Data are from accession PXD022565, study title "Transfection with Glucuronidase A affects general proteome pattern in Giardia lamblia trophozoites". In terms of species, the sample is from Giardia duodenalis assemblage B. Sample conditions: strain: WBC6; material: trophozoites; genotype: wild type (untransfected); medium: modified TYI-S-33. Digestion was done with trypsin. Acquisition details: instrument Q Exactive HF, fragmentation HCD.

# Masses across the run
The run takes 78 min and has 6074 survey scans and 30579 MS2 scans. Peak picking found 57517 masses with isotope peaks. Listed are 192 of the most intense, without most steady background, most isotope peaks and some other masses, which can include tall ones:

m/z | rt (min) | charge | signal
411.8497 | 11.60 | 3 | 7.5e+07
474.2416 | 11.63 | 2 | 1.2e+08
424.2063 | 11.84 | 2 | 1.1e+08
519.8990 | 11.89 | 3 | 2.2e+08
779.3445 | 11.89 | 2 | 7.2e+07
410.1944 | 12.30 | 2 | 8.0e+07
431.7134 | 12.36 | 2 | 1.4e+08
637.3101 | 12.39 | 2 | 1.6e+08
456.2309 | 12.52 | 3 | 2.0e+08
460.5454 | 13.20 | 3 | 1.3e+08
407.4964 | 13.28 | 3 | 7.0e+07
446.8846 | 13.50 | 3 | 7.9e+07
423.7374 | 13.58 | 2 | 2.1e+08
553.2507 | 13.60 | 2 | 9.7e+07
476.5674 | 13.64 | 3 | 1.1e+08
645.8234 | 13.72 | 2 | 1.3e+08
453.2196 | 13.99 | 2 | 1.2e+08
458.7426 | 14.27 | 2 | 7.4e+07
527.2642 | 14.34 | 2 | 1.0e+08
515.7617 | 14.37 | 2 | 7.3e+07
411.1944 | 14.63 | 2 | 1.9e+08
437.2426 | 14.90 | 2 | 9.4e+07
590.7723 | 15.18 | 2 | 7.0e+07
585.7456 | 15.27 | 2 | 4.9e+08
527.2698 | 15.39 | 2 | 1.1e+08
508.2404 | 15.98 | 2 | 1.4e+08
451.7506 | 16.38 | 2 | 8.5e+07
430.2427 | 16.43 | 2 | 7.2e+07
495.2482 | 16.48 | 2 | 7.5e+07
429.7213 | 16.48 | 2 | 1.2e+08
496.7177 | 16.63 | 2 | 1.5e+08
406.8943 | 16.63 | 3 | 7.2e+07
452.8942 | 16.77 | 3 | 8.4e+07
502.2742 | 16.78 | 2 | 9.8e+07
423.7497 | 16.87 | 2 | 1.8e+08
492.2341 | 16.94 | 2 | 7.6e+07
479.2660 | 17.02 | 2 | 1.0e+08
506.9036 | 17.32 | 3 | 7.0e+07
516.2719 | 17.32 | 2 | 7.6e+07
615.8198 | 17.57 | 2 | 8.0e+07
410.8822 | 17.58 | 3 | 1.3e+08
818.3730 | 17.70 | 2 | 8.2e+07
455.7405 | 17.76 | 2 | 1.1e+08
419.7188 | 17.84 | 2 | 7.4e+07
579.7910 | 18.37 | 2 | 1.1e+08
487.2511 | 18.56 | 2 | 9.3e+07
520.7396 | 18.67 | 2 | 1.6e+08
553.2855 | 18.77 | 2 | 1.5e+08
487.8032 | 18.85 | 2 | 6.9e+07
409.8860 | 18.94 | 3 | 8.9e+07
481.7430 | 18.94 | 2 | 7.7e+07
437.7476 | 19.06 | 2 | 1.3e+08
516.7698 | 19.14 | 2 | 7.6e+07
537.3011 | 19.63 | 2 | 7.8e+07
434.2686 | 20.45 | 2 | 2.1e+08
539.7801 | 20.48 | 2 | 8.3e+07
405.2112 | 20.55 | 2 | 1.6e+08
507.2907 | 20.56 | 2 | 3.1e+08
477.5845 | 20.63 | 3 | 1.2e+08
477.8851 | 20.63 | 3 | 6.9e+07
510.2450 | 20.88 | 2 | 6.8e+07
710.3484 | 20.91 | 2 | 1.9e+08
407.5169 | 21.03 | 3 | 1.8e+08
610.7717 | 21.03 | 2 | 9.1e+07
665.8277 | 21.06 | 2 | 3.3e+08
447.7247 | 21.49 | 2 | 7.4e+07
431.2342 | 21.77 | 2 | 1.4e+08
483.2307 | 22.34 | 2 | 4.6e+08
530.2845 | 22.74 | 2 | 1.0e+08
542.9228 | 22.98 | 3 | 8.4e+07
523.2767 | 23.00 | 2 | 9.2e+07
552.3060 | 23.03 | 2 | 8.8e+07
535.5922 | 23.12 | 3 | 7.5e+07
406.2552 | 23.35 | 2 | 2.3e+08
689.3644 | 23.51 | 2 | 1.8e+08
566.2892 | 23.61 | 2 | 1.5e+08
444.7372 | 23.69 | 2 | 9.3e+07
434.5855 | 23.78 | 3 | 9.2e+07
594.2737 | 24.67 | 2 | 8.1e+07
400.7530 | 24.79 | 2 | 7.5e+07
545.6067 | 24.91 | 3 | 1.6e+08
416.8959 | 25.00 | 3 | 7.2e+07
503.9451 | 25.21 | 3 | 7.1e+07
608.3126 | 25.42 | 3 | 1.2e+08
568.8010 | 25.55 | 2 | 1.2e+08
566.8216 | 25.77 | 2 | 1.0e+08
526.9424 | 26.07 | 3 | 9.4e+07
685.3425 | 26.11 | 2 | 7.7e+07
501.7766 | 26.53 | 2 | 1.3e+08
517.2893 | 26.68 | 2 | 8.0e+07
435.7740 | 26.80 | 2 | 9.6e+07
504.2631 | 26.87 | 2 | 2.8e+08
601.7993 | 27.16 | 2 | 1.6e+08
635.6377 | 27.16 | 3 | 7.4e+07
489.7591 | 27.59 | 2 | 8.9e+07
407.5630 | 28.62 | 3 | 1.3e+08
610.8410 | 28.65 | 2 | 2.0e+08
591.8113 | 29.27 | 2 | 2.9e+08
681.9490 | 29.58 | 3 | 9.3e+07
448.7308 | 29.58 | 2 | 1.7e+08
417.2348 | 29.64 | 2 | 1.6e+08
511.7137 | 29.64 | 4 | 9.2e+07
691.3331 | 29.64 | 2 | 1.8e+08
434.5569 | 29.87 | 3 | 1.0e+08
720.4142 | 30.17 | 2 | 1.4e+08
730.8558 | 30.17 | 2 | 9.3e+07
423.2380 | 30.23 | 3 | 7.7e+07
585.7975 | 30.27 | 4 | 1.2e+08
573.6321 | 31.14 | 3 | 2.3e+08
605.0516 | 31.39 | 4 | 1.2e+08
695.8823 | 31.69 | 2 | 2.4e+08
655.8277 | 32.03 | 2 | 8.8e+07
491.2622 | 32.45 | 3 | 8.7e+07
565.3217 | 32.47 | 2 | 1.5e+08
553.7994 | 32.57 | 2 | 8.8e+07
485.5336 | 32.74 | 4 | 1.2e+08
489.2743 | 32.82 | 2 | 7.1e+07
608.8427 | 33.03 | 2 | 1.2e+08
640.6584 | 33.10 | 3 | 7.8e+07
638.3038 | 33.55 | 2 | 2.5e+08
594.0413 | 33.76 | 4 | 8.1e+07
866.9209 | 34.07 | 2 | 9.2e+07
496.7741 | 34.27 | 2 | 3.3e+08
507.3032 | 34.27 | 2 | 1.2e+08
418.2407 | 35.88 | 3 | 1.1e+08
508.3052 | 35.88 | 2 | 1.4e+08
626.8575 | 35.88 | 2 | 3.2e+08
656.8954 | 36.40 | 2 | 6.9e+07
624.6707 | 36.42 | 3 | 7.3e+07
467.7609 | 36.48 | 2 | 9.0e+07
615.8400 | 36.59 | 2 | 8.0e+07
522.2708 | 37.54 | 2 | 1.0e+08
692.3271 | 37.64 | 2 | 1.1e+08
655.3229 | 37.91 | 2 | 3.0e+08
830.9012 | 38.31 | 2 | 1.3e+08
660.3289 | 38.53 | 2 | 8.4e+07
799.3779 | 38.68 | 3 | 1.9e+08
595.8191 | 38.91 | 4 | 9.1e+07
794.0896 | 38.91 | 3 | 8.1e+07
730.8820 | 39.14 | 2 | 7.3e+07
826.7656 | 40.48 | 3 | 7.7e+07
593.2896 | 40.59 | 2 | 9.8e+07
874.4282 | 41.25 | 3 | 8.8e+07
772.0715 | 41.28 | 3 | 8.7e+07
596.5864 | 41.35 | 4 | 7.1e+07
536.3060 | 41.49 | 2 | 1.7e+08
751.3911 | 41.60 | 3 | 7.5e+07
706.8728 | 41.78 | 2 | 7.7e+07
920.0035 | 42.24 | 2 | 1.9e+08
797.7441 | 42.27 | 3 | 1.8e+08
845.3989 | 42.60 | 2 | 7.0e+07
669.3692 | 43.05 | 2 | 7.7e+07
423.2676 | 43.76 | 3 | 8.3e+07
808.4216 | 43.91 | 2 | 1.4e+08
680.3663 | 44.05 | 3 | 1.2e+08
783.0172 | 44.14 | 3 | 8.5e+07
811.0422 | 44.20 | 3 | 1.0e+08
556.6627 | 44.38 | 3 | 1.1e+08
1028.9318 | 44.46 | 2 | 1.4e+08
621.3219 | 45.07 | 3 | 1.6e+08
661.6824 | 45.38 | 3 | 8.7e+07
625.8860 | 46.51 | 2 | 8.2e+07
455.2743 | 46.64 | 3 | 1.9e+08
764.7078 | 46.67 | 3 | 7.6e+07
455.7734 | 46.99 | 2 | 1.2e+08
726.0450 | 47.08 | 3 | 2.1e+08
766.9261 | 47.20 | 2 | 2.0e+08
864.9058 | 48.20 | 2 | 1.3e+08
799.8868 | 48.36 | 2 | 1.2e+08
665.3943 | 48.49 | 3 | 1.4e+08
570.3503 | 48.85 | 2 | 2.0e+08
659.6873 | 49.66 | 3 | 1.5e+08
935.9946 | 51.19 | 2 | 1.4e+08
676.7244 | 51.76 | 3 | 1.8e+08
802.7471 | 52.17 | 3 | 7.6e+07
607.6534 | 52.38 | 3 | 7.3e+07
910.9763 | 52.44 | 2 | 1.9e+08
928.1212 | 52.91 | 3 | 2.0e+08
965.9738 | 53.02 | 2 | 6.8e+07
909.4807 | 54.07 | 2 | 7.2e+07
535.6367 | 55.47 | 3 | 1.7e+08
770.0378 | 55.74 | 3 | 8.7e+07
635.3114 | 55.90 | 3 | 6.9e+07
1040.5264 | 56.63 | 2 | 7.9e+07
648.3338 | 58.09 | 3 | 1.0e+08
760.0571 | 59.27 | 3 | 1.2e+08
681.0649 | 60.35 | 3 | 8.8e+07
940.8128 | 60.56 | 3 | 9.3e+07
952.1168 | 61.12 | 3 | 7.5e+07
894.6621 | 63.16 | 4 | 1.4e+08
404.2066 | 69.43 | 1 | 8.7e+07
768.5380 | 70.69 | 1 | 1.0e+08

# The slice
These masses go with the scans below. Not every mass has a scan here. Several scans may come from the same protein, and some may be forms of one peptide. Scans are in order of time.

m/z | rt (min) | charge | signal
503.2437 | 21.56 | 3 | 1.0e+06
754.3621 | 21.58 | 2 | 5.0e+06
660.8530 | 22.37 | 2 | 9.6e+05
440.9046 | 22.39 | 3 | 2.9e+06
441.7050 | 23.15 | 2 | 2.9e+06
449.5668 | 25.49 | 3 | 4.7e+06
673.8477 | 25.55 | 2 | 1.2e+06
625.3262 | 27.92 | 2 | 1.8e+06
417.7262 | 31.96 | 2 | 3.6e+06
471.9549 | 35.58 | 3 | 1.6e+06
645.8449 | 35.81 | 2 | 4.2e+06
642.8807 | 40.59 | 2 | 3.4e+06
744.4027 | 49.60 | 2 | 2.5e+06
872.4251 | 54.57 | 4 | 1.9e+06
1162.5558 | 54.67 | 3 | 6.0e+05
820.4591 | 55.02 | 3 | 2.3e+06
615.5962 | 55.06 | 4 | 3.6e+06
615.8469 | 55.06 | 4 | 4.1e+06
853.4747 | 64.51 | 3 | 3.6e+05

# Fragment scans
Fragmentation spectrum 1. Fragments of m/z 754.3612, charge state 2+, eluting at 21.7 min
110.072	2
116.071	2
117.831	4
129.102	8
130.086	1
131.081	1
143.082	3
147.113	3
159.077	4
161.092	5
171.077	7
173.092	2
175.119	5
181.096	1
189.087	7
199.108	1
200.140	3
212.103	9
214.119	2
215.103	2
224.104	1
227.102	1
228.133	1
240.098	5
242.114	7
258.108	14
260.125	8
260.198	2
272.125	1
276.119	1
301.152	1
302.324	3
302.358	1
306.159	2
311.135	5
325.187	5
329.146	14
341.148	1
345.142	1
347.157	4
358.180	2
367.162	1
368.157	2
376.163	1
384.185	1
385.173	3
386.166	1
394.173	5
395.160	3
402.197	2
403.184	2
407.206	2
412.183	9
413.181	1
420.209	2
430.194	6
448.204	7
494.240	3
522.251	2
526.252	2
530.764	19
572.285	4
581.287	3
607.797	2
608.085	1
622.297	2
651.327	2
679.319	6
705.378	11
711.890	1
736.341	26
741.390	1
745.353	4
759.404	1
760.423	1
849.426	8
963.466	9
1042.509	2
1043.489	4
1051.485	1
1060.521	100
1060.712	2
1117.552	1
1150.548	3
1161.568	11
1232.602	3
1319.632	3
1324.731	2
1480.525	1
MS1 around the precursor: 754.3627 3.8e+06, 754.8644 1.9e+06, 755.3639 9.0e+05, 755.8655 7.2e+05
Leading candidate: STSATPNLGGQSTMR, probability 99%
Identified fragments:
m/z 131.08: int SA-CO
m/z 159.08: int SA
m/z 161.09: a(2)
m/z 171.08: b(2)-H2O
m/z 173.09: int AT
m/z 175.12: y(1)
m/z 181.10: int TP-H2O
m/z 189.09: b(2)
m/z 199.11: int TP
m/z 200.14: int NL-CO
m/z 212.10: int PN
m/z 228.13: int NL
m/z 242.11: int TSA-H2O
m/z 258.11: b(3)-H2O
m/z 260.13: int TSA
m/z 276.12: b(3)
m/z 306.16: y(2)
m/z 325.19: int PNL
m/z 329.15: b(4)-H2O
m/z 347.16: b(4)
m/z 384.19: int ATPN
m/z 407.21: y(3)
m/z 420.21: a(5)
m/z 430.19: b(5)-H2O
m/z 448.20: b(5)
m/z 494.24: y(4)
m/z 522.25: y(10)-NH3++
m/z 530.76: y(10)++
m/z 572.29: y(11)-H2O++
m/z 581.29: y(11)++
m/z 607.80: y(12)-H2O++
m/z 622.30: y(5)
m/z 679.32: y(6)
m/z 736.34: y(7)
m/z 745.35: precursor-H2O++
m/z 849.43: y(8)
m/z 963.47: y(9)
m/z 1042.51: y(10)-H2O
m/z 1043.49: y(10)-NH3
m/z 1060.52: y(10)
m/z 1161.57: y(11)
m/z 1232.60: y(12)
m/z 1319.63: y(13)

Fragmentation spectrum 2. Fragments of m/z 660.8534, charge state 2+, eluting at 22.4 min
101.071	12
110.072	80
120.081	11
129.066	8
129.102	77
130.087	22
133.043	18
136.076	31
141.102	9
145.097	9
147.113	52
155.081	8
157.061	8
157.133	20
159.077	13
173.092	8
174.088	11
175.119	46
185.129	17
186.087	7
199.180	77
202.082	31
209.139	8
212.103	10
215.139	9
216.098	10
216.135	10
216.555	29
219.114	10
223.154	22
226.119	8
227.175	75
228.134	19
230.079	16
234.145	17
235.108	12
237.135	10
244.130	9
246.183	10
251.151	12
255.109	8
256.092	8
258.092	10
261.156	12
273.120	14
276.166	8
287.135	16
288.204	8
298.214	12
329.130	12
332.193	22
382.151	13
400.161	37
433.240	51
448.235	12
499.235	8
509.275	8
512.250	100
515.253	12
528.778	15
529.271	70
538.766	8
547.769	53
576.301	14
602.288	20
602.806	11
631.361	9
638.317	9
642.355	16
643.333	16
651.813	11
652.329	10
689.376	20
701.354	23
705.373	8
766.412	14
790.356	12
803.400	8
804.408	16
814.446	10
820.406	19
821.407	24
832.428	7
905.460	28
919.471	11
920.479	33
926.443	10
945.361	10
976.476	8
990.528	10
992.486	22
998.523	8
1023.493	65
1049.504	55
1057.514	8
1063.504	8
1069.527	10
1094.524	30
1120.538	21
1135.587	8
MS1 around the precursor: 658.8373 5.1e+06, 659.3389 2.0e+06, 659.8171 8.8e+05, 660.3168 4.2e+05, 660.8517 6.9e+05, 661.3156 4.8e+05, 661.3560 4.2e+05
Leading candidate: LIAPC[Carbamidomethyl]KEQFSK, probability 99%
Identified fragments:
m/z 101.07: immonium Q
m/z 120.08: immonium F
m/z 129.10: y(1)-H2O
m/z 130.09: y(1)-NH3
m/z 133.04: immonium C(cam)
m/z 147.11: y(1)
m/z 199.18: a(2)
m/z 216.14: y(2)-H2O
m/z 227.18: b(2)
m/z 234.15: y(2)
m/z 298.21: b(3)
m/z 329.13: int APC[Carbamidomethyl]
m/z 509.28: y(4)
m/z 512.25: y(8)++
m/z 538.77: y(9)-H2O++
m/z 547.77: y(9)++
m/z 638.32: y(5)
m/z 766.41: y(6)
m/z 790.36: int PC[Carbamidomethyl]KEQF
m/z 926.44: y(7)
m/z 1023.49: y(8)
m/z 1094.52: y(9)
Likely co-fragmented peptide: NSAGSTDIQC[Carbamidomethyl]LR, 2+, precursor 661.31. Ions: y(1) 175.12, b(2) 202.08, b(3) 273.12, y(2) 288.20, y(3) 448.24, y(5) 689.38, y(6) 804.41, y(8) 992.49, y(9) 1049.50, y(10) 1120.54

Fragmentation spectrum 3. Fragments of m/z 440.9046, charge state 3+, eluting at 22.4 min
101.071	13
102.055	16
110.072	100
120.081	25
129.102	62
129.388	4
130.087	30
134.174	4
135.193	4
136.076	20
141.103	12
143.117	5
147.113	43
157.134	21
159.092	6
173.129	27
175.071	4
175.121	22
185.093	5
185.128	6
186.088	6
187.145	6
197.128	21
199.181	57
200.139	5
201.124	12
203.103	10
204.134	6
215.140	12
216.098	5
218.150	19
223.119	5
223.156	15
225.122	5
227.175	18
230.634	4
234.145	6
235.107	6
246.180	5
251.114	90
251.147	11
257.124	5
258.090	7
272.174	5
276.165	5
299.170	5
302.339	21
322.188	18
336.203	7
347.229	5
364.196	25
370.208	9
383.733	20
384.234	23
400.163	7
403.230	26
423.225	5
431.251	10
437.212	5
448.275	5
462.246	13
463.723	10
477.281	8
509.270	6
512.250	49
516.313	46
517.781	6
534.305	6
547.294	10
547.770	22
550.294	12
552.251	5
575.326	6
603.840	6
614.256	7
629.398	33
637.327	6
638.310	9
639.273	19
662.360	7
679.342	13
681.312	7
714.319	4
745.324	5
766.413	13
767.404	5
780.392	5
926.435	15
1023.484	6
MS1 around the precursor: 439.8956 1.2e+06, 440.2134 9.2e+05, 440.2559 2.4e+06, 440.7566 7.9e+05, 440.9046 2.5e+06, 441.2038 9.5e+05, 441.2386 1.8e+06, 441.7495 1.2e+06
The same neutral mass as scan 2, in a different charge state and at about the same time. Recurring here: scan 2's y(2), y(4), y(5), y(6), y(7), y(8), y(8)++ and y(9)++.
Leading candidate: LIAPC[Carbamidomethyl]KEQFSK, probability 99%
Identified fragments:
m/z 101.07: immonium Q
m/z 102.06: immonium E
m/z 120.08: immonium F
m/z 129.10: y(1)-H2O
m/z 130.09: y(1)-NH3
m/z 147.11: y(1)
m/z 199.18: a(2)
m/z 227.18: b(2)
m/z 234.15: y(2)
m/z 463.72: y(7)++
m/z 509.27: y(4)
m/z 512.25: y(8)++
m/z 547.77: y(9)++
m/z 638.31: y(5)
m/z 766.41: y(6)
m/z 926.44: y(7)
m/z 1023.48: y(8)
Likely co-fragmented peptide: TTEFLDR, 2+, precursor 441.22. Ions: y(1) 175.12, b(2) 203.10, y(3) 403.23, y(4) 550.29, y(5) 679.34, y(6) 780.39

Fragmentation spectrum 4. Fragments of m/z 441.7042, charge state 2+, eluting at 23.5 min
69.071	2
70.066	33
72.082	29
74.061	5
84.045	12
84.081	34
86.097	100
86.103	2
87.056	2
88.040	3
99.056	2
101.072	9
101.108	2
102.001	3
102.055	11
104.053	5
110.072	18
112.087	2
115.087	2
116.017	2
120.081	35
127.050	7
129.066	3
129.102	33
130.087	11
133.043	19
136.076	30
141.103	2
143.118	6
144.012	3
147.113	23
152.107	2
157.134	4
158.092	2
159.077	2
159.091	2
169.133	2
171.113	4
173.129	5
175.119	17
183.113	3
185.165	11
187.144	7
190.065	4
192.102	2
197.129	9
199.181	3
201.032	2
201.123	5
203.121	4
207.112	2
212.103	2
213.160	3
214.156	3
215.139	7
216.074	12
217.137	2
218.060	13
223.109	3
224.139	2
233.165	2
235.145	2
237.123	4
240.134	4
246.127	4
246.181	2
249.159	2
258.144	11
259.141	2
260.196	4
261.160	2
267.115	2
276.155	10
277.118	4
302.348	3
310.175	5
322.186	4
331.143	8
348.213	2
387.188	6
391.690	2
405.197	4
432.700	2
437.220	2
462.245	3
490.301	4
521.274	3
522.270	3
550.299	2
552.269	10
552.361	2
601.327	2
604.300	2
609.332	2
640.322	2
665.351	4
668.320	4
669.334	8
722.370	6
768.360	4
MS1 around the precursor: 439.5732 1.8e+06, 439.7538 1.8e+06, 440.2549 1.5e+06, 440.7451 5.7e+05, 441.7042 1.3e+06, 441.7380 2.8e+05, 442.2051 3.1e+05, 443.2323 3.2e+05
Leading candidate: C[Carbamidomethyl]GLFEEK, probability 99%
Identified fragments:
m/z 84.05: immonium E-H2O
m/z 84.08: immonium K-NH3
m/z 86.10: immonium L/I
m/z 101.11: immonium K
m/z 102.06: immonium E
m/z 120.08: immonium F
m/z 129.10: y(1)-H2O
m/z 130.09: y(1)-NH3
m/z 133.04: a(1)
m/z 147.11: y(1)
m/z 190.07: a(2)
m/z 218.06: b(2)
m/z 258.14: y(2)-H2O
m/z 276.16: y(2)
m/z 331.14: b(3)
m/z 387.19: y(3)-H2O
m/z 405.20: y(3)
m/z 432.70: precursor-H2O++
m/z 552.27: y(4)
m/z 665.35: y(5)
m/z 722.37: y(6)

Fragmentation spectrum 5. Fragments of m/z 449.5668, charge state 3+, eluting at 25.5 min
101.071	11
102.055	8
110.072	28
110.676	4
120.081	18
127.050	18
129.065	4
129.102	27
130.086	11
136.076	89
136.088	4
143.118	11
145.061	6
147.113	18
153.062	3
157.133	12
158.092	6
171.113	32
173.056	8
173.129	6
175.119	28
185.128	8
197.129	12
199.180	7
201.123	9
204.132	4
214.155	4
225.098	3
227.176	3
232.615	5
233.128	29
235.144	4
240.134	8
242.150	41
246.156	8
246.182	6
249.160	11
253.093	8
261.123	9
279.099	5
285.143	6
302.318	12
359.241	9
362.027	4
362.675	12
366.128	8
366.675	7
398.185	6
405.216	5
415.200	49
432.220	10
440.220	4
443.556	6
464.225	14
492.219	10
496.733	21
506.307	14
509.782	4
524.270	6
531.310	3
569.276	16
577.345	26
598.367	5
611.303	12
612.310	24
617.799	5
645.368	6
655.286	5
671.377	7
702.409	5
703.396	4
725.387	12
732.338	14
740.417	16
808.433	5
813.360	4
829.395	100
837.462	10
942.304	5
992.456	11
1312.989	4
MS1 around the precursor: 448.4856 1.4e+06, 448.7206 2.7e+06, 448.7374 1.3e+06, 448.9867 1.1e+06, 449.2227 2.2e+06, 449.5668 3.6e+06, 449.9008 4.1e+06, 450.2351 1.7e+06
Leading candidate: LGALYPYHQER, probability 99%
Identified fragments:
m/z 101.07: immonium Q
m/z 102.06: immonium E
m/z 110.07: immonium H
m/z 129.07: int GA
m/z 136.08: immonium Y
m/z 143.12: a(2)
m/z 157.13: int AL-CO
m/z 158.09: y(1)-NH3
m/z 171.11: b(2)
m/z 175.12: y(1)
m/z 185.13: int AL
m/z 214.16: a(3)
m/z 233.13: int YP-CO
m/z 242.15: b(3)
m/z 261.12: int YP
m/z 285.14: y(4)++
m/z 366.68: y(5)++
m/z 398.19: int PYH
m/z 405.22: int GALY
m/z 415.20: y(6)++
m/z 432.22: y(3)
m/z 496.73: y(7)++
m/z 569.28: y(4)
m/z 655.29: int PYHQE
m/z 732.34: y(5)
m/z 829.40: y(6)
m/z 992.46: y(7)

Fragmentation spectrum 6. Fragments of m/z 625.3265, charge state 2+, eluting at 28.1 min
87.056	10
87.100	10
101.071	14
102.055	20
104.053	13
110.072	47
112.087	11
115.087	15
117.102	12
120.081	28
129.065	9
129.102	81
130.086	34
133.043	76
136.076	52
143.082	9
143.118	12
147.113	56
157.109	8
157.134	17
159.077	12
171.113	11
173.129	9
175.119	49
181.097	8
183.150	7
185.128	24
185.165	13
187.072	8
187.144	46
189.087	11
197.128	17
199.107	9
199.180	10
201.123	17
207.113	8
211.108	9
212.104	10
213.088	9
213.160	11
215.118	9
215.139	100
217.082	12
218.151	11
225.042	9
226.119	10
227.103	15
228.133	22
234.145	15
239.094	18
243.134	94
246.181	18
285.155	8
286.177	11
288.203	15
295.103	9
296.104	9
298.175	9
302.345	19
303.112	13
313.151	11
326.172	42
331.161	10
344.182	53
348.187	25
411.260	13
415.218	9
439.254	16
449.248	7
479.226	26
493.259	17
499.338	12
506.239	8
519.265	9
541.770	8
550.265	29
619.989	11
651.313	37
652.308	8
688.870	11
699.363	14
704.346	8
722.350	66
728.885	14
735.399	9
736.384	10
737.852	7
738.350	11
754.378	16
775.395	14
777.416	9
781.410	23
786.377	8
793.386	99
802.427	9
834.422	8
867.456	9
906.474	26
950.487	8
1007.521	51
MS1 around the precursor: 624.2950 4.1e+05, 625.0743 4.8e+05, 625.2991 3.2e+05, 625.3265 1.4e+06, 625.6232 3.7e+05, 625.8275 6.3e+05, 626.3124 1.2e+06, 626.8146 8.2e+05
Leading candidate: LETLAATAMNSK, probability 99%
Identified fragments:
m/z 87.06: immonium N
m/z 102.06: immonium E
m/z 104.05: immonium M
m/z 129.10: y(1)-H2O
m/z 130.09: y(1)-NH3
m/z 147.11: y(1)
m/z 215.14: a(2)
m/z 234.15: y(2)
m/z 243.13: b(2)
m/z 286.18: int TLA
m/z 326.17: b(3)-H2O
m/z 331.16: y(3)-NH3
m/z 344.18: b(3)
m/z 348.19: y(3)
m/z 415.22: int ETLA
m/z 439.25: b(4)-H2O
m/z 479.23: y(4)
m/z 550.27: y(5)
m/z 651.31: y(6)
m/z 704.35: y(7)-H2O
m/z 722.35: y(7)
m/z 793.39: y(8)
m/z 906.47: y(9)
m/z 1007.52: y(10)

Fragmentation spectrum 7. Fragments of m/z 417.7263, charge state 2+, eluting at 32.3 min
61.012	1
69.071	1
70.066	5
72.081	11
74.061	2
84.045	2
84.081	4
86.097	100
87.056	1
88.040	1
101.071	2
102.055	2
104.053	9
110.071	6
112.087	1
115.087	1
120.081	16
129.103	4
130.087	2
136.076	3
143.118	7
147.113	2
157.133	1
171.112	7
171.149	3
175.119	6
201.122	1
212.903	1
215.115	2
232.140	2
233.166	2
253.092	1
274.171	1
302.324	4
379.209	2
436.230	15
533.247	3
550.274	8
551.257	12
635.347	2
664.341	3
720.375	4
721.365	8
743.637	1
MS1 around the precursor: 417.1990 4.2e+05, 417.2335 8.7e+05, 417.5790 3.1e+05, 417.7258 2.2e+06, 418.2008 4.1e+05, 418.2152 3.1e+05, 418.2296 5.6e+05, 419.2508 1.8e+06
Leading candidate: unidentified

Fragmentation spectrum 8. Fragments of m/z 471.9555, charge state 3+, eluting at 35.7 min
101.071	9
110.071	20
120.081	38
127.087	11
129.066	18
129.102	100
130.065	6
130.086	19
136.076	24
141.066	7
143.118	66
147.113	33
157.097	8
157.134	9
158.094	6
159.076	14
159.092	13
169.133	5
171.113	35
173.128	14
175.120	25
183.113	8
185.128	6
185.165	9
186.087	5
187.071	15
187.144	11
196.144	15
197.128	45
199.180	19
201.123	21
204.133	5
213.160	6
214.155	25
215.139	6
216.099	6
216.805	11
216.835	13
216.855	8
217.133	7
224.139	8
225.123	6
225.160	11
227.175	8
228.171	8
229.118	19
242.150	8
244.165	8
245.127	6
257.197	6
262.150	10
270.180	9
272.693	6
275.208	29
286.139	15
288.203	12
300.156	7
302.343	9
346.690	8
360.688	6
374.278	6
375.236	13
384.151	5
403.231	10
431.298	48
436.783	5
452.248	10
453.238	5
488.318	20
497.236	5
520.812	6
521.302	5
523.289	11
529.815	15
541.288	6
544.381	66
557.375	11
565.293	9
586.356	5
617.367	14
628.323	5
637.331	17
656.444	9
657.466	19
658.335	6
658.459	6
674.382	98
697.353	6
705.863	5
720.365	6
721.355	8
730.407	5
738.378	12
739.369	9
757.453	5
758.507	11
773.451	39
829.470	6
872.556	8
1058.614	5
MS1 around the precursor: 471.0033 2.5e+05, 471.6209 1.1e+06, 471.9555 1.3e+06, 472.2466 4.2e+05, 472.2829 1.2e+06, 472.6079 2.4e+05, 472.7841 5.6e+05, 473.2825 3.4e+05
Leading candidate: QILDANTLIGVKK at M+1, probability 99%
Identified fragments:
m/z 101.07: a(1)
m/z 129.10: y(1)-H2O
m/z 130.09: y(1)-NH3
m/z 147.11: y(1)
m/z 214.16: a(2)
m/z 224.14: b(2)-H2O
m/z 225.12: b(2)-NH3
m/z 242.15: b(2)
m/z 257.20: y(2)-H2O
m/z 270.18: int IGV
m/z 272.69: y(5)++
m/z 275.21: y(2)
m/z 300.16: int LDA
m/z 374.28: y(3)
m/z 431.30: y(4)
m/z 436.78: y(8)++
m/z 452.25: b(4)-H2O
m/z 453.24: b(4)-NH3
m/z 520.81: y(10)-H2O++
m/z 521.30: y(10)-NH3++
m/z 523.29: b(5)-H2O
m/z 529.82: y(10)++
m/z 544.38: y(5)
m/z 586.36: y(11)++
m/z 637.33: b(6)-H2O
m/z 657.47: y(6)
m/z 738.38: b(7)-H2O
m/z 739.37: b(7)-NH3
m/z 758.51: y(7)
m/z 872.56: y(8)
m/z 1058.61: y(10)

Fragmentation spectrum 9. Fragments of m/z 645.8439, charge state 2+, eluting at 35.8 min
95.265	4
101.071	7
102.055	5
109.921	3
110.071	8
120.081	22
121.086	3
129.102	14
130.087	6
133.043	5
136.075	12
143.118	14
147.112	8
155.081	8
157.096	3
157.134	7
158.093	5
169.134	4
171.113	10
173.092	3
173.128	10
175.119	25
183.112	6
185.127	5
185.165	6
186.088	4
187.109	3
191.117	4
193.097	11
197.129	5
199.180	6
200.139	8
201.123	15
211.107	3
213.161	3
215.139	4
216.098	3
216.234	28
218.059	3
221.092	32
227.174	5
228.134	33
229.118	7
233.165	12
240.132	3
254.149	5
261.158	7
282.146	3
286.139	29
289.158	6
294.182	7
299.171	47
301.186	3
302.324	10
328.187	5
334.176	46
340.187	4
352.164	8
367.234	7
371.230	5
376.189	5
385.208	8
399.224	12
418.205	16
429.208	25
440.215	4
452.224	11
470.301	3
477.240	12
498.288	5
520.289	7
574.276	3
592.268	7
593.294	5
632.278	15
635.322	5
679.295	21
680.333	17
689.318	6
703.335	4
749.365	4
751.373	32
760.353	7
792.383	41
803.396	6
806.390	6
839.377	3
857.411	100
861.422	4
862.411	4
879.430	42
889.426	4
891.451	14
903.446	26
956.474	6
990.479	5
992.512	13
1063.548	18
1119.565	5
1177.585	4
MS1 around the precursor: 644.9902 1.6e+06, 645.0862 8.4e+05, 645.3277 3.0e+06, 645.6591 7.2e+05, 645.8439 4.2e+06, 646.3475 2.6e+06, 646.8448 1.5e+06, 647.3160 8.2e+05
Leading candidate: INALQASFEAAR, probability 99%
Identified fragments:
m/z 101.07: immonium Q
m/z 102.06: immonium E
m/z 120.08: immonium F
m/z 121.09: immonium F isotope
m/z 158.09: y(1)-NH3
m/z 175.12: y(1)
m/z 200.14: a(2)
m/z 211.11: b(2)-NH3
m/z 228.13: b(2)
m/z 282.15: b(3)-NH3
m/z 299.17: b(3)
m/z 376.19: y(7)++
m/z 429.21: y(4)-NH3
m/z 440.22: y(8)++
m/z 593.29: y(5)
m/z 680.33: y(6)
m/z 751.37: y(7)
m/z 861.42: y(8)-H2O
m/z 862.41: y(8)-NH3
m/z 879.43: y(8)
m/z 956.47: b(9)-H2O
m/z 992.51: y(9)
m/z 1063.55: y(10)
m/z 1177.59: y(11)

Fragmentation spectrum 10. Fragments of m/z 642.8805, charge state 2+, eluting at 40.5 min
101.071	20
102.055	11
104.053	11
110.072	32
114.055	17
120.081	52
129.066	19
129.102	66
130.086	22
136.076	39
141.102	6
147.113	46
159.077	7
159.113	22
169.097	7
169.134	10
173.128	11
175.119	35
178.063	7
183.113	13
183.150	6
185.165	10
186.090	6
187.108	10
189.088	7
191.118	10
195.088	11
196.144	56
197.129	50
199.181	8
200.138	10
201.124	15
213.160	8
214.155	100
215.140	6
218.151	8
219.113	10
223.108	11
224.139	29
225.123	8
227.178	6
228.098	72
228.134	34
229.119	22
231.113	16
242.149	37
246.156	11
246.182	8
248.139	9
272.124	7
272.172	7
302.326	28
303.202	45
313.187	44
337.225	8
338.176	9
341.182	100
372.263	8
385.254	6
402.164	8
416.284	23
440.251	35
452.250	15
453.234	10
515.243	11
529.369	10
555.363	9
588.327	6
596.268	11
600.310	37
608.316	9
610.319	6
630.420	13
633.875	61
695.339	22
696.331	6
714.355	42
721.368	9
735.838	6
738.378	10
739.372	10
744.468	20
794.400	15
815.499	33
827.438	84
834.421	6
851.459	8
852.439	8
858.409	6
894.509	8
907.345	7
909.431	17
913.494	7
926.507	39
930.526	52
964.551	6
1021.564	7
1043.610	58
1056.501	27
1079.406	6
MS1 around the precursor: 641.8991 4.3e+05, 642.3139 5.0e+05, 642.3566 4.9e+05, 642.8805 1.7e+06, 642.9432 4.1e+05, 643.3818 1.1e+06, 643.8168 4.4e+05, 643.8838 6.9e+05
Leading candidate: QILDANTLIGVK, probability 99%
Identified fragments:
m/z 101.07: a(1)
m/z 129.10: y(1)-H2O
m/z 130.09: y(1)-NH3
m/z 147.11: y(1)
m/z 214.16: a(2)
m/z 224.14: b(2)-H2O
m/z 225.12: b(2)-NH3
m/z 242.15: b(2)
m/z 246.18: y(2)
m/z 303.20: y(3)
m/z 337.23: b(3)-H2O
m/z 402.16: int DANT
m/z 416.28: y(4)
m/z 452.25: b(4)-H2O
m/z 453.23: b(4)-NH3
m/z 529.37: y(5)
m/z 630.42: y(6)
m/z 633.88: precursor-H2O++
m/z 738.38: b(7)-H2O
m/z 739.37: b(7)-NH3
m/z 744.47: y(7)
m/z 815.50: y(8)
m/z 851.46: b(8)-H2O
m/z 852.44: b(8)-NH3
m/z 913.49: y(9)-NH3
m/z 930.53: y(9)
m/z 964.55: b(9)-H2O
m/z 1021.56: b(10)-H2O
m/z 1043.61: y(10)

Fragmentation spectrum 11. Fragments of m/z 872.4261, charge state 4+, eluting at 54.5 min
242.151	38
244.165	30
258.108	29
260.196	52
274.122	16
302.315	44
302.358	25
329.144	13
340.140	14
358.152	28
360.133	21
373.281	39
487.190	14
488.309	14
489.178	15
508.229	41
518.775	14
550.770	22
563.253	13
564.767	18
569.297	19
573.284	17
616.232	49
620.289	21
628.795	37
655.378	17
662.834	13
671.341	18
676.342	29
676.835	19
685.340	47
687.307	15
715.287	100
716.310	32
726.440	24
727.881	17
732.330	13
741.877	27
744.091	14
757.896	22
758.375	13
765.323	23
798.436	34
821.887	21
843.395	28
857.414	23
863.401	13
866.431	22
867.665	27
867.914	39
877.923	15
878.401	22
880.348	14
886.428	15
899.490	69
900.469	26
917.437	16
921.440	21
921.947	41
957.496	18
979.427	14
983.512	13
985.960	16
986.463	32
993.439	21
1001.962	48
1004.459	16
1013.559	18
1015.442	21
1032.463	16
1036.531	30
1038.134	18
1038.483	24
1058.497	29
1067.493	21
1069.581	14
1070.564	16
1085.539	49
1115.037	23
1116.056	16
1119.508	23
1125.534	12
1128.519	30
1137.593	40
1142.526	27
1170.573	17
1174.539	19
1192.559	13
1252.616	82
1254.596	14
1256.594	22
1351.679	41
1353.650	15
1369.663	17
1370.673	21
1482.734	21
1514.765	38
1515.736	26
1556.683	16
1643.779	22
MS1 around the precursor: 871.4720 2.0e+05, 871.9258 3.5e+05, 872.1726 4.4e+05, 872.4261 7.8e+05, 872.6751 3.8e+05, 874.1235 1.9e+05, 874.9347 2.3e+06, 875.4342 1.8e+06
Leading candidate: HGYEEVKGDIQLLC[Carbamidomethyl]AQEYVDTHTFYDILK at M+2, probability 99%
Identified fragments:
m/z 242.15: int IQ
m/z 258.11: int QE
m/z 260.20: y(2)
m/z 274.12: int LC[Carbamidomethyl]
m/z 329.14: int AQE
m/z 340.14: b(3)-H2O
m/z 358.15: b(3)
m/z 360.13: int C[Carbamidomethyl]AQ
m/z 373.28: y(3)
m/z 487.19: b(4)
m/z 488.31: y(4)
m/z 508.23: b(9)++
m/z 518.78: y(8)++
m/z 564.77: b(10)++
m/z 569.30: y(9)++
m/z 616.23: b(5)
m/z 620.29: b(11)-NH3++
m/z 628.80: b(11)++
m/z 676.34: y(11)++
m/z 676.84: b(12)-NH3++
m/z 685.34: b(12)++
m/z 687.31: a(6)
m/z 715.29: b(6)
m/z 741.88: b(13)++
m/z 798.44: y(6)
m/z 821.89: b(14)++
m/z 843.40: b(7)
m/z 857.41: b(15)++
m/z 867.67: precursor-NH3++++
m/z 867.91: precursor-NH3++++ isotope
m/z 877.92: y(14)-NH3++
m/z 886.43: y(14)++
m/z 899.49: y(7)
m/z 921.44: b(16)++
m/z 921.95: y(15)++
m/z 985.96: b(17)++
m/z 986.46: b(17)++ isotope
m/z 993.44: y(16)-NH3++
m/z 1001.96: y(16)++
m/z 1015.44: b(9)
m/z 1036.53: y(8)
m/z 1038.13: b(26)+++
m/z 1058.50: y(17)++
m/z 1067.49: b(18)++
m/z 1115.04: y(18)++
m/z 1128.52: b(10)
m/z 1137.59: y(9)
m/z 1170.57: y(19)-NH3++
m/z 1174.54: b(20)++
m/z 1252.62: y(10)
m/z 1256.59: b(11)
m/z 1351.68: y(11)
m/z 1369.66: b(12)
m/z 1370.67: b(12) isotope
m/z 1482.73: b(13)
m/z 1514.77: y(12)
m/z 1556.68: b(26)++
m/z 1643.78: y(13)

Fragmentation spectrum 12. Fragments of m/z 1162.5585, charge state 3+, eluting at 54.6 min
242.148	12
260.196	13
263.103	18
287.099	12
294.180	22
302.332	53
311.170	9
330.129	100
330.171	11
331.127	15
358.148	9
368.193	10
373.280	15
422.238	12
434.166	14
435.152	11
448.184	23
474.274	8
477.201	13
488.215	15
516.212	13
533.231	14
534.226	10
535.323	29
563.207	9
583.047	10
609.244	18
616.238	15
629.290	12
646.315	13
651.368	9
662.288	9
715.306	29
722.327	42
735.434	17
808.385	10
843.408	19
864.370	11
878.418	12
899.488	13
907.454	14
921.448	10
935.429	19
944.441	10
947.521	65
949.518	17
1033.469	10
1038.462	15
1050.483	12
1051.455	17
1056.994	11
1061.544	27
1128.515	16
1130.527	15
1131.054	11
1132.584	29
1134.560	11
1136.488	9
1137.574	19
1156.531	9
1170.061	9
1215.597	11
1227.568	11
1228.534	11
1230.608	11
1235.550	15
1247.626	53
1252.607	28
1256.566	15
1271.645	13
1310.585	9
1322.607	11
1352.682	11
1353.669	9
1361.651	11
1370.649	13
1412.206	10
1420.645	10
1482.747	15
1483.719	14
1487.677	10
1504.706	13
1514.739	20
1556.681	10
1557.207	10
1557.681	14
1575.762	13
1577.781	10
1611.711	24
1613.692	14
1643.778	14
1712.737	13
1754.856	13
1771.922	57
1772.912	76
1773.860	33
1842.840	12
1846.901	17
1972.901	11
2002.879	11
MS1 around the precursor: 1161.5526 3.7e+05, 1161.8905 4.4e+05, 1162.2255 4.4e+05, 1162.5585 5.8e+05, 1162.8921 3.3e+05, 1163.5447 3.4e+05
Leading candidate: HGYEEVKGDIQ[Deamidated]LLC[Carbamidomethyl]AQEYVDTHTFYDILK, probability 75%; alternatively HGYEEVKGDIQLLC[Carbamidomethyl]AQEYVDTHTFYDILK at M+1, probability 20%
Deamidation and a 13C precursor both add about 1 Da.
Identified fragments under the best match:
m/z 260.20: y(2)
m/z 358.15: b(3)
m/z 373.28: y(3)
m/z 616.24: b(5)
m/z 629.29: b(11)++
m/z 651.37: y(5)
m/z 715.31: b(6)
m/z 843.41: b(7)
m/z 899.49: y(7)
m/z 1128.52: b(10)
m/z 1137.57: y(9)
m/z 1252.61: y(10)
m/z 1370.65: b(12)
m/z 1483.72: b(13)
m/z 1514.74: y(12)
m/z 1557.21: b(26)++
m/z 1643.78: b(14)
m/z 1754.86: y(14)-NH3
m/z 1842.84: b(16)

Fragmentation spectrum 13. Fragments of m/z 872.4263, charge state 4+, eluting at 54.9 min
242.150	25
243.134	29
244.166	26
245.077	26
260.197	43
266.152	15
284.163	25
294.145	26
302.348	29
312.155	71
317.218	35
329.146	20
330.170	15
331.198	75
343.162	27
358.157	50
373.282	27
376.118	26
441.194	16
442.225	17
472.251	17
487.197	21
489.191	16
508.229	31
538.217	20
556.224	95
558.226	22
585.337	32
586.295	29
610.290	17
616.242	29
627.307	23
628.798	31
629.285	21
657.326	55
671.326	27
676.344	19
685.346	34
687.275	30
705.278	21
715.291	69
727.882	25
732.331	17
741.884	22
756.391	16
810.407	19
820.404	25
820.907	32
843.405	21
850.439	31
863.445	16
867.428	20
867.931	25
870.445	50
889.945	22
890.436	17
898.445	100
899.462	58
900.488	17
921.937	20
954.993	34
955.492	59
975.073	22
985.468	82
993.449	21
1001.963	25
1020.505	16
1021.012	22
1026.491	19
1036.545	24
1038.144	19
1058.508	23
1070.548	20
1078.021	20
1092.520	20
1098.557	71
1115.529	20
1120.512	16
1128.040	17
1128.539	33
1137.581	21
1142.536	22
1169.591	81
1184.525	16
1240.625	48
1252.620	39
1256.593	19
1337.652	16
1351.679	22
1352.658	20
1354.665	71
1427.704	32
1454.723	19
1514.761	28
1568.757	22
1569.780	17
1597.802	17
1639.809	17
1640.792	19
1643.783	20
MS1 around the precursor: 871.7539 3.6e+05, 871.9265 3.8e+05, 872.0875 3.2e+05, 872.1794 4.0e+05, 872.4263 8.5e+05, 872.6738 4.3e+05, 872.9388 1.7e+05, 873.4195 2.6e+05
Leading candidate: HGYEEVKGDIQLLC[Carbamidomethyl]AQEYVDTHTFYDILK at M+2, probability 99%
Identified fragments:
m/z 260.20: y(2)
m/z 329.15: int AQE
m/z 358.16: b(3)
m/z 373.28: y(3)
m/z 487.20: b(4)
m/z 508.23: b(9)++
m/z 616.24: b(5)
m/z 628.80: b(11)++
m/z 676.34: y(11)++
m/z 685.35: b(12)++
m/z 715.29: b(6)
m/z 741.88: b(13)++
m/z 843.41: b(7)
m/z 867.43: precursor-H2O++++
m/z 921.94: y(15)++
m/z 993.45: y(16)-NH3++
m/z 1001.96: y(16)++
m/z 1036.55: y(8)
m/z 1038.14: b(26)+++
m/z 1058.51: y(17)++
m/z 1128.54: b(10)
m/z 1137.58: y(9)
m/z 1252.62: y(10)
m/z 1256.59: b(11)
m/z 1351.68: y(11)
m/z 1352.66: b(12)-NH3
m/z 1514.76: y(12)
m/z 1643.78: y(13)

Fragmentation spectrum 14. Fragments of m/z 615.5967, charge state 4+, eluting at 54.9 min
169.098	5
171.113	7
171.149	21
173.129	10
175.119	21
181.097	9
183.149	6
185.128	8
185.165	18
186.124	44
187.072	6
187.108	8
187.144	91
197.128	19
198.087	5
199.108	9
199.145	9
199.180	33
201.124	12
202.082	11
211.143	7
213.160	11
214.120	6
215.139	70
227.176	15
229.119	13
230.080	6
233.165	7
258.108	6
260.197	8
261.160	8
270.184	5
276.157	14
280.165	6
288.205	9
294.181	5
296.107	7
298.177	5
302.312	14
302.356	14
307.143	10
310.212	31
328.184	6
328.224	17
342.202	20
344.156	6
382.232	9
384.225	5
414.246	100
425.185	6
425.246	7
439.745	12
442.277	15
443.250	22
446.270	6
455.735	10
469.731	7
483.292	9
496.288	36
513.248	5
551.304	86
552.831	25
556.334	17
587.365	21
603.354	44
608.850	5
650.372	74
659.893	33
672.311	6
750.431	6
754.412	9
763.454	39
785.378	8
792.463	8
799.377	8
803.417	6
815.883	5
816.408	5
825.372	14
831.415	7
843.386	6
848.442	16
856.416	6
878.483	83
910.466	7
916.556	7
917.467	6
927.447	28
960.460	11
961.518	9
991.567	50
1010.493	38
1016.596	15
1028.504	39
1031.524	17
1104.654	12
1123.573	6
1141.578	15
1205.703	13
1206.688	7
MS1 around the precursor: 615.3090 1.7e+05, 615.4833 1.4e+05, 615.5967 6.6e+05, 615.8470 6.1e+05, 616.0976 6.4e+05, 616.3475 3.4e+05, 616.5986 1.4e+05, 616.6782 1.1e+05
Leading candidate: GKPTVSNDGATIITLLDIVHPAAR, probability 99%
Identified fragments:
m/z 169.10: b(2)-NH3
m/z 171.11: int PT-CO
m/z 173.13: int TV-CO
m/z 175.12: y(1)
m/z 181.10: int PT-H2O
m/z 185.17: int IV-CO
m/z 186.12: b(2)
m/z 187.11: int VS
m/z 187.14: int TI-CO
m/z 197.13: int TI-H2O
m/z 199.11: int PT
m/z 199.18: int II-CO
m/z 201.12: int TV
m/z 202.08: int SN
m/z 213.16: int IV
m/z 215.14: int TI
m/z 227.18: int II
m/z 229.12: int LD
m/z 276.16: y(5)++
m/z 280.17: int PTV-H2O
m/z 298.18: int PTV
m/z 310.21: int TII-H2O
m/z 328.18: int DIV
m/z 328.22: int TII
m/z 342.20: int LLD
m/z 382.23: y(7)++
m/z 384.23: b(4)
m/z 414.25: y(4)
m/z 439.75: y(8)++
m/z 443.25: int TLLD
m/z 483.29: b(5)
m/z 496.29: y(9)++
m/z 551.30: y(5)
m/z 552.83: y(10)++
m/z 603.35: y(11)++
m/z 650.37: y(6)
m/z 659.89: y(12)++
m/z 763.45: y(7)
m/z 856.42: b(9)
m/z 878.48: y(8)
m/z 927.45: b(10)
m/z 991.57: y(9)
m/z 1010.49: b(11)-H2O
m/z 1028.50: b(11)
m/z 1104.65: y(10)
m/z 1123.57: b(12)-H2O
m/z 1141.58: b(12)
m/z 1205.70: y(11)

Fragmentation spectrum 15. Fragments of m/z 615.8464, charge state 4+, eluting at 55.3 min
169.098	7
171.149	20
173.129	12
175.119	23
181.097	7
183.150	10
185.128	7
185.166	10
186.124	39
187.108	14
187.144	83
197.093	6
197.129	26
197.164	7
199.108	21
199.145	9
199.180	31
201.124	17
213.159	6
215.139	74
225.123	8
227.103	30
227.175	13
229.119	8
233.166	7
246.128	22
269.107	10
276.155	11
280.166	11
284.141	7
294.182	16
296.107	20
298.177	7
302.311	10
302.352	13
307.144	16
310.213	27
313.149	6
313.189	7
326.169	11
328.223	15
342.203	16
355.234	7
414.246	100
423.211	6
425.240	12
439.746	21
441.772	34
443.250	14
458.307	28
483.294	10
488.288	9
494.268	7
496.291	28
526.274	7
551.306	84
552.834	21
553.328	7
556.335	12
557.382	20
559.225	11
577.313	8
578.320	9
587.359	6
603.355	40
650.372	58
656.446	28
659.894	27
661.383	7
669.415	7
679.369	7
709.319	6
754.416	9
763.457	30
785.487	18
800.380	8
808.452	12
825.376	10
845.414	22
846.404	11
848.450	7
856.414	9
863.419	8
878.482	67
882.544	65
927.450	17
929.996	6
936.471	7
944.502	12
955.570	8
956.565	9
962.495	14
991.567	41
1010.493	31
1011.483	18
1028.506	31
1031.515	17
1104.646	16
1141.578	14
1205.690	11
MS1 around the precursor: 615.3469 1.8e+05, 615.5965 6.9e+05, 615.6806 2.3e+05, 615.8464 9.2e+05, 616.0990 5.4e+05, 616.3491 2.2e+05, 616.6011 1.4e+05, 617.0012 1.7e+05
Leading candidate: GKPTVSNDGATIITLLDIVHPAAR at M+1, probability 99%
Identified fragments:
m/z 169.10: b(2)-NH3
m/z 175.12: y(1)
m/z 186.12: b(2)
m/z 276.16: y(5)++
m/z 280.17: int PTV-H2O
m/z 298.18: int PTV
m/z 310.21: int TII-H2O
m/z 328.22: int TII
m/z 342.20: int LLD
m/z 414.25: y(4)
m/z 439.75: y(8)++
m/z 443.25: int TLLD
m/z 483.29: b(5)
m/z 496.29: y(9)++
m/z 551.31: y(5)
m/z 552.83: y(10)++
m/z 603.36: y(11)++
m/z 650.37: y(6)
m/z 659.89: y(12)++
m/z 763.46: y(7)
m/z 856.41: b(9)
m/z 878.48: y(8)
m/z 927.45: b(10)
m/z 991.57: y(9)
m/z 1010.49: b(11)-H2O
m/z 1011.48: b(11)-NH3
m/z 1028.51: b(11)
m/z 1104.65: y(10)
m/z 1141.58: b(12)
m/z 1205.69: y(11)

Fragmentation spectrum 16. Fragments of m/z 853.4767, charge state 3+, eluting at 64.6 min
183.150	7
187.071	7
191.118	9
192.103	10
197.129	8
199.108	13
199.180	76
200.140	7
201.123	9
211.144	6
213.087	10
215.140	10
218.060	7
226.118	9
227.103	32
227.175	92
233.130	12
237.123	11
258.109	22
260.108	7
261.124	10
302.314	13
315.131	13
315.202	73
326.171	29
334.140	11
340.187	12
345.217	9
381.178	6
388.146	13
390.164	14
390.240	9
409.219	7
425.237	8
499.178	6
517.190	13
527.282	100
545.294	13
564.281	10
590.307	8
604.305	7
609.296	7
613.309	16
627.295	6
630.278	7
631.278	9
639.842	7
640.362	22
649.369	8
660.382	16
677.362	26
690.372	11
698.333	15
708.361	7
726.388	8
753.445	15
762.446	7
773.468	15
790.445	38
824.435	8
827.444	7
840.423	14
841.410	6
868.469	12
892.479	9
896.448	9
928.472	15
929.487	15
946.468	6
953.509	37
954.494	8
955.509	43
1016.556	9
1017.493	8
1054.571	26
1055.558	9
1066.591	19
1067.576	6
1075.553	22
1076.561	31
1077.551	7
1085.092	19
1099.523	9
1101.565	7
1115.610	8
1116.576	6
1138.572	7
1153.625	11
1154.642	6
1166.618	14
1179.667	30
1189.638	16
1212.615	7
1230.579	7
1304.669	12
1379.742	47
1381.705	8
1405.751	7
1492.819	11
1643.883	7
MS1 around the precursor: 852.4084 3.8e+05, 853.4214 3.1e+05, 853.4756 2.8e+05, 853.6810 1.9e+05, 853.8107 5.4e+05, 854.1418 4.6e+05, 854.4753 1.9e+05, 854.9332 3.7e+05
Leading candidate: ILYPLESHLLPEVVSDLIPDPAK, probability 99%
Identified fragments:
m/z 183.15: int PL-CO
m/z 199.11: int PE-CO
m/z 199.18: a(2)
m/z 200.14: y(2)-H2O
m/z 201.12: y(2)-NH3
m/z 211.14: int PL
m/z 213.09: int PD
m/z 227.10: int PE
m/z 227.18: b(2)
m/z 233.13: int YP-CO
m/z 261.12: int YP
m/z 315.20: y(3)
m/z 326.17: int PEV
m/z 340.19: int PLE
m/z 381.18: int PDPA
m/z 390.24: b(3)
m/z 425.24: int PEVV
m/z 527.28: y(5)
m/z 627.30: int PEVVSD
m/z 640.36: y(6)
m/z 677.36: int PLESHL
m/z 690.37: y(13)++
m/z 753.45: y(7)
m/z 868.47: y(8)
m/z 953.51: b(8)
m/z 955.51: y(9)
m/z 1016.56: b(18)++
m/z 1054.57: y(10)
m/z 1066.59: b(9)
m/z 1076.56: y(20)-NH3++
m/z 1085.09: y(20)++
m/z 1153.63: y(11)
m/z 1166.62: y(21)++
m/z 1179.67: b(10)
m/z 1379.74: y(13)
m/z 1405.75: b(12)
m/z 1492.82: y(14)

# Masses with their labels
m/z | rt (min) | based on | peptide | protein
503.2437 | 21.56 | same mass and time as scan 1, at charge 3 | STSATPNLGGQSTMR | -
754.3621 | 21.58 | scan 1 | STSATPNLGGQSTMR | -
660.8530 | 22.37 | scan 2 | LIAPC[Carbamidomethyl]KEQFSK | T-complex protein 1 subunit eta (A0A132NPW7)
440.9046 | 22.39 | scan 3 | LIAPC[Carbamidomethyl]KEQFSK | T-complex protein 1 subunit eta (A0A132NPW7)
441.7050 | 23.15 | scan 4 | C[Carbamidomethyl]GLFEEK | T-complex protein 1 subunit eta (A0A132NPW7)
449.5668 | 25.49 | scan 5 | LGALYPYHQER | -
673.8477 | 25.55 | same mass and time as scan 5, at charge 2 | LGALYPYHQER | -
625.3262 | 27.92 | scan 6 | LETLAATAMNSK | T-complex protein 1 subunit eta (A0A132NPW7)
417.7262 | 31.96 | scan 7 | unlabelled | -
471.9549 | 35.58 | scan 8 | QILDANTLIGVKK at M+1 | T-complex protein 1 subunit eta (A0A132NPW7)
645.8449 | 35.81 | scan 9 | INALQASFEAAR | T-complex protein 1 subunit eta (A0A132NPW7)
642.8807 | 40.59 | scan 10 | QILDANTLIGVK | T-complex protein 1 subunit eta (A0A132NPW7)
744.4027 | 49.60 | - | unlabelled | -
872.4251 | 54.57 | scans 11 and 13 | HGYEEVKGDIQLLC[Carbamidomethyl]AQEYVDTHTFYDILK at M+2 | -
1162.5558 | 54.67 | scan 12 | HGYEEVKGDIQ[Deamidated]LLC[Carbamidomethyl]AQEYVDTHTFYDILK (uncertain) | -
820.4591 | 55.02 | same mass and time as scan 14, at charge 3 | GKPTVSNDGATIITLLDIVHPAAR | T-complex protein 1 subunit eta (A0A132NPW7)
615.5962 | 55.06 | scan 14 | GKPTVSNDGATIITLLDIVHPAAR | T-complex protein 1 subunit eta (A0A132NPW7)
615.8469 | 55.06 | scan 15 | GKPTVSNDGATIITLLDIVHPAAR at M+1 | T-complex protein 1 subunit eta (A0A132NPW7)
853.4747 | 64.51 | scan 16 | ILYPLESHLLPEVVSDLIPDPAK | -

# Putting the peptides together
- Scans 2, 3, 4, 6, 8, 9, 10, 14 and 15: 7 peptides of T-complex protein 1 subunit eta (QR46_4225, A0A132NPW7). These scans cover residues 47-70, 154-176, 197-209, 356-362 and 517-528 of its 583 residues.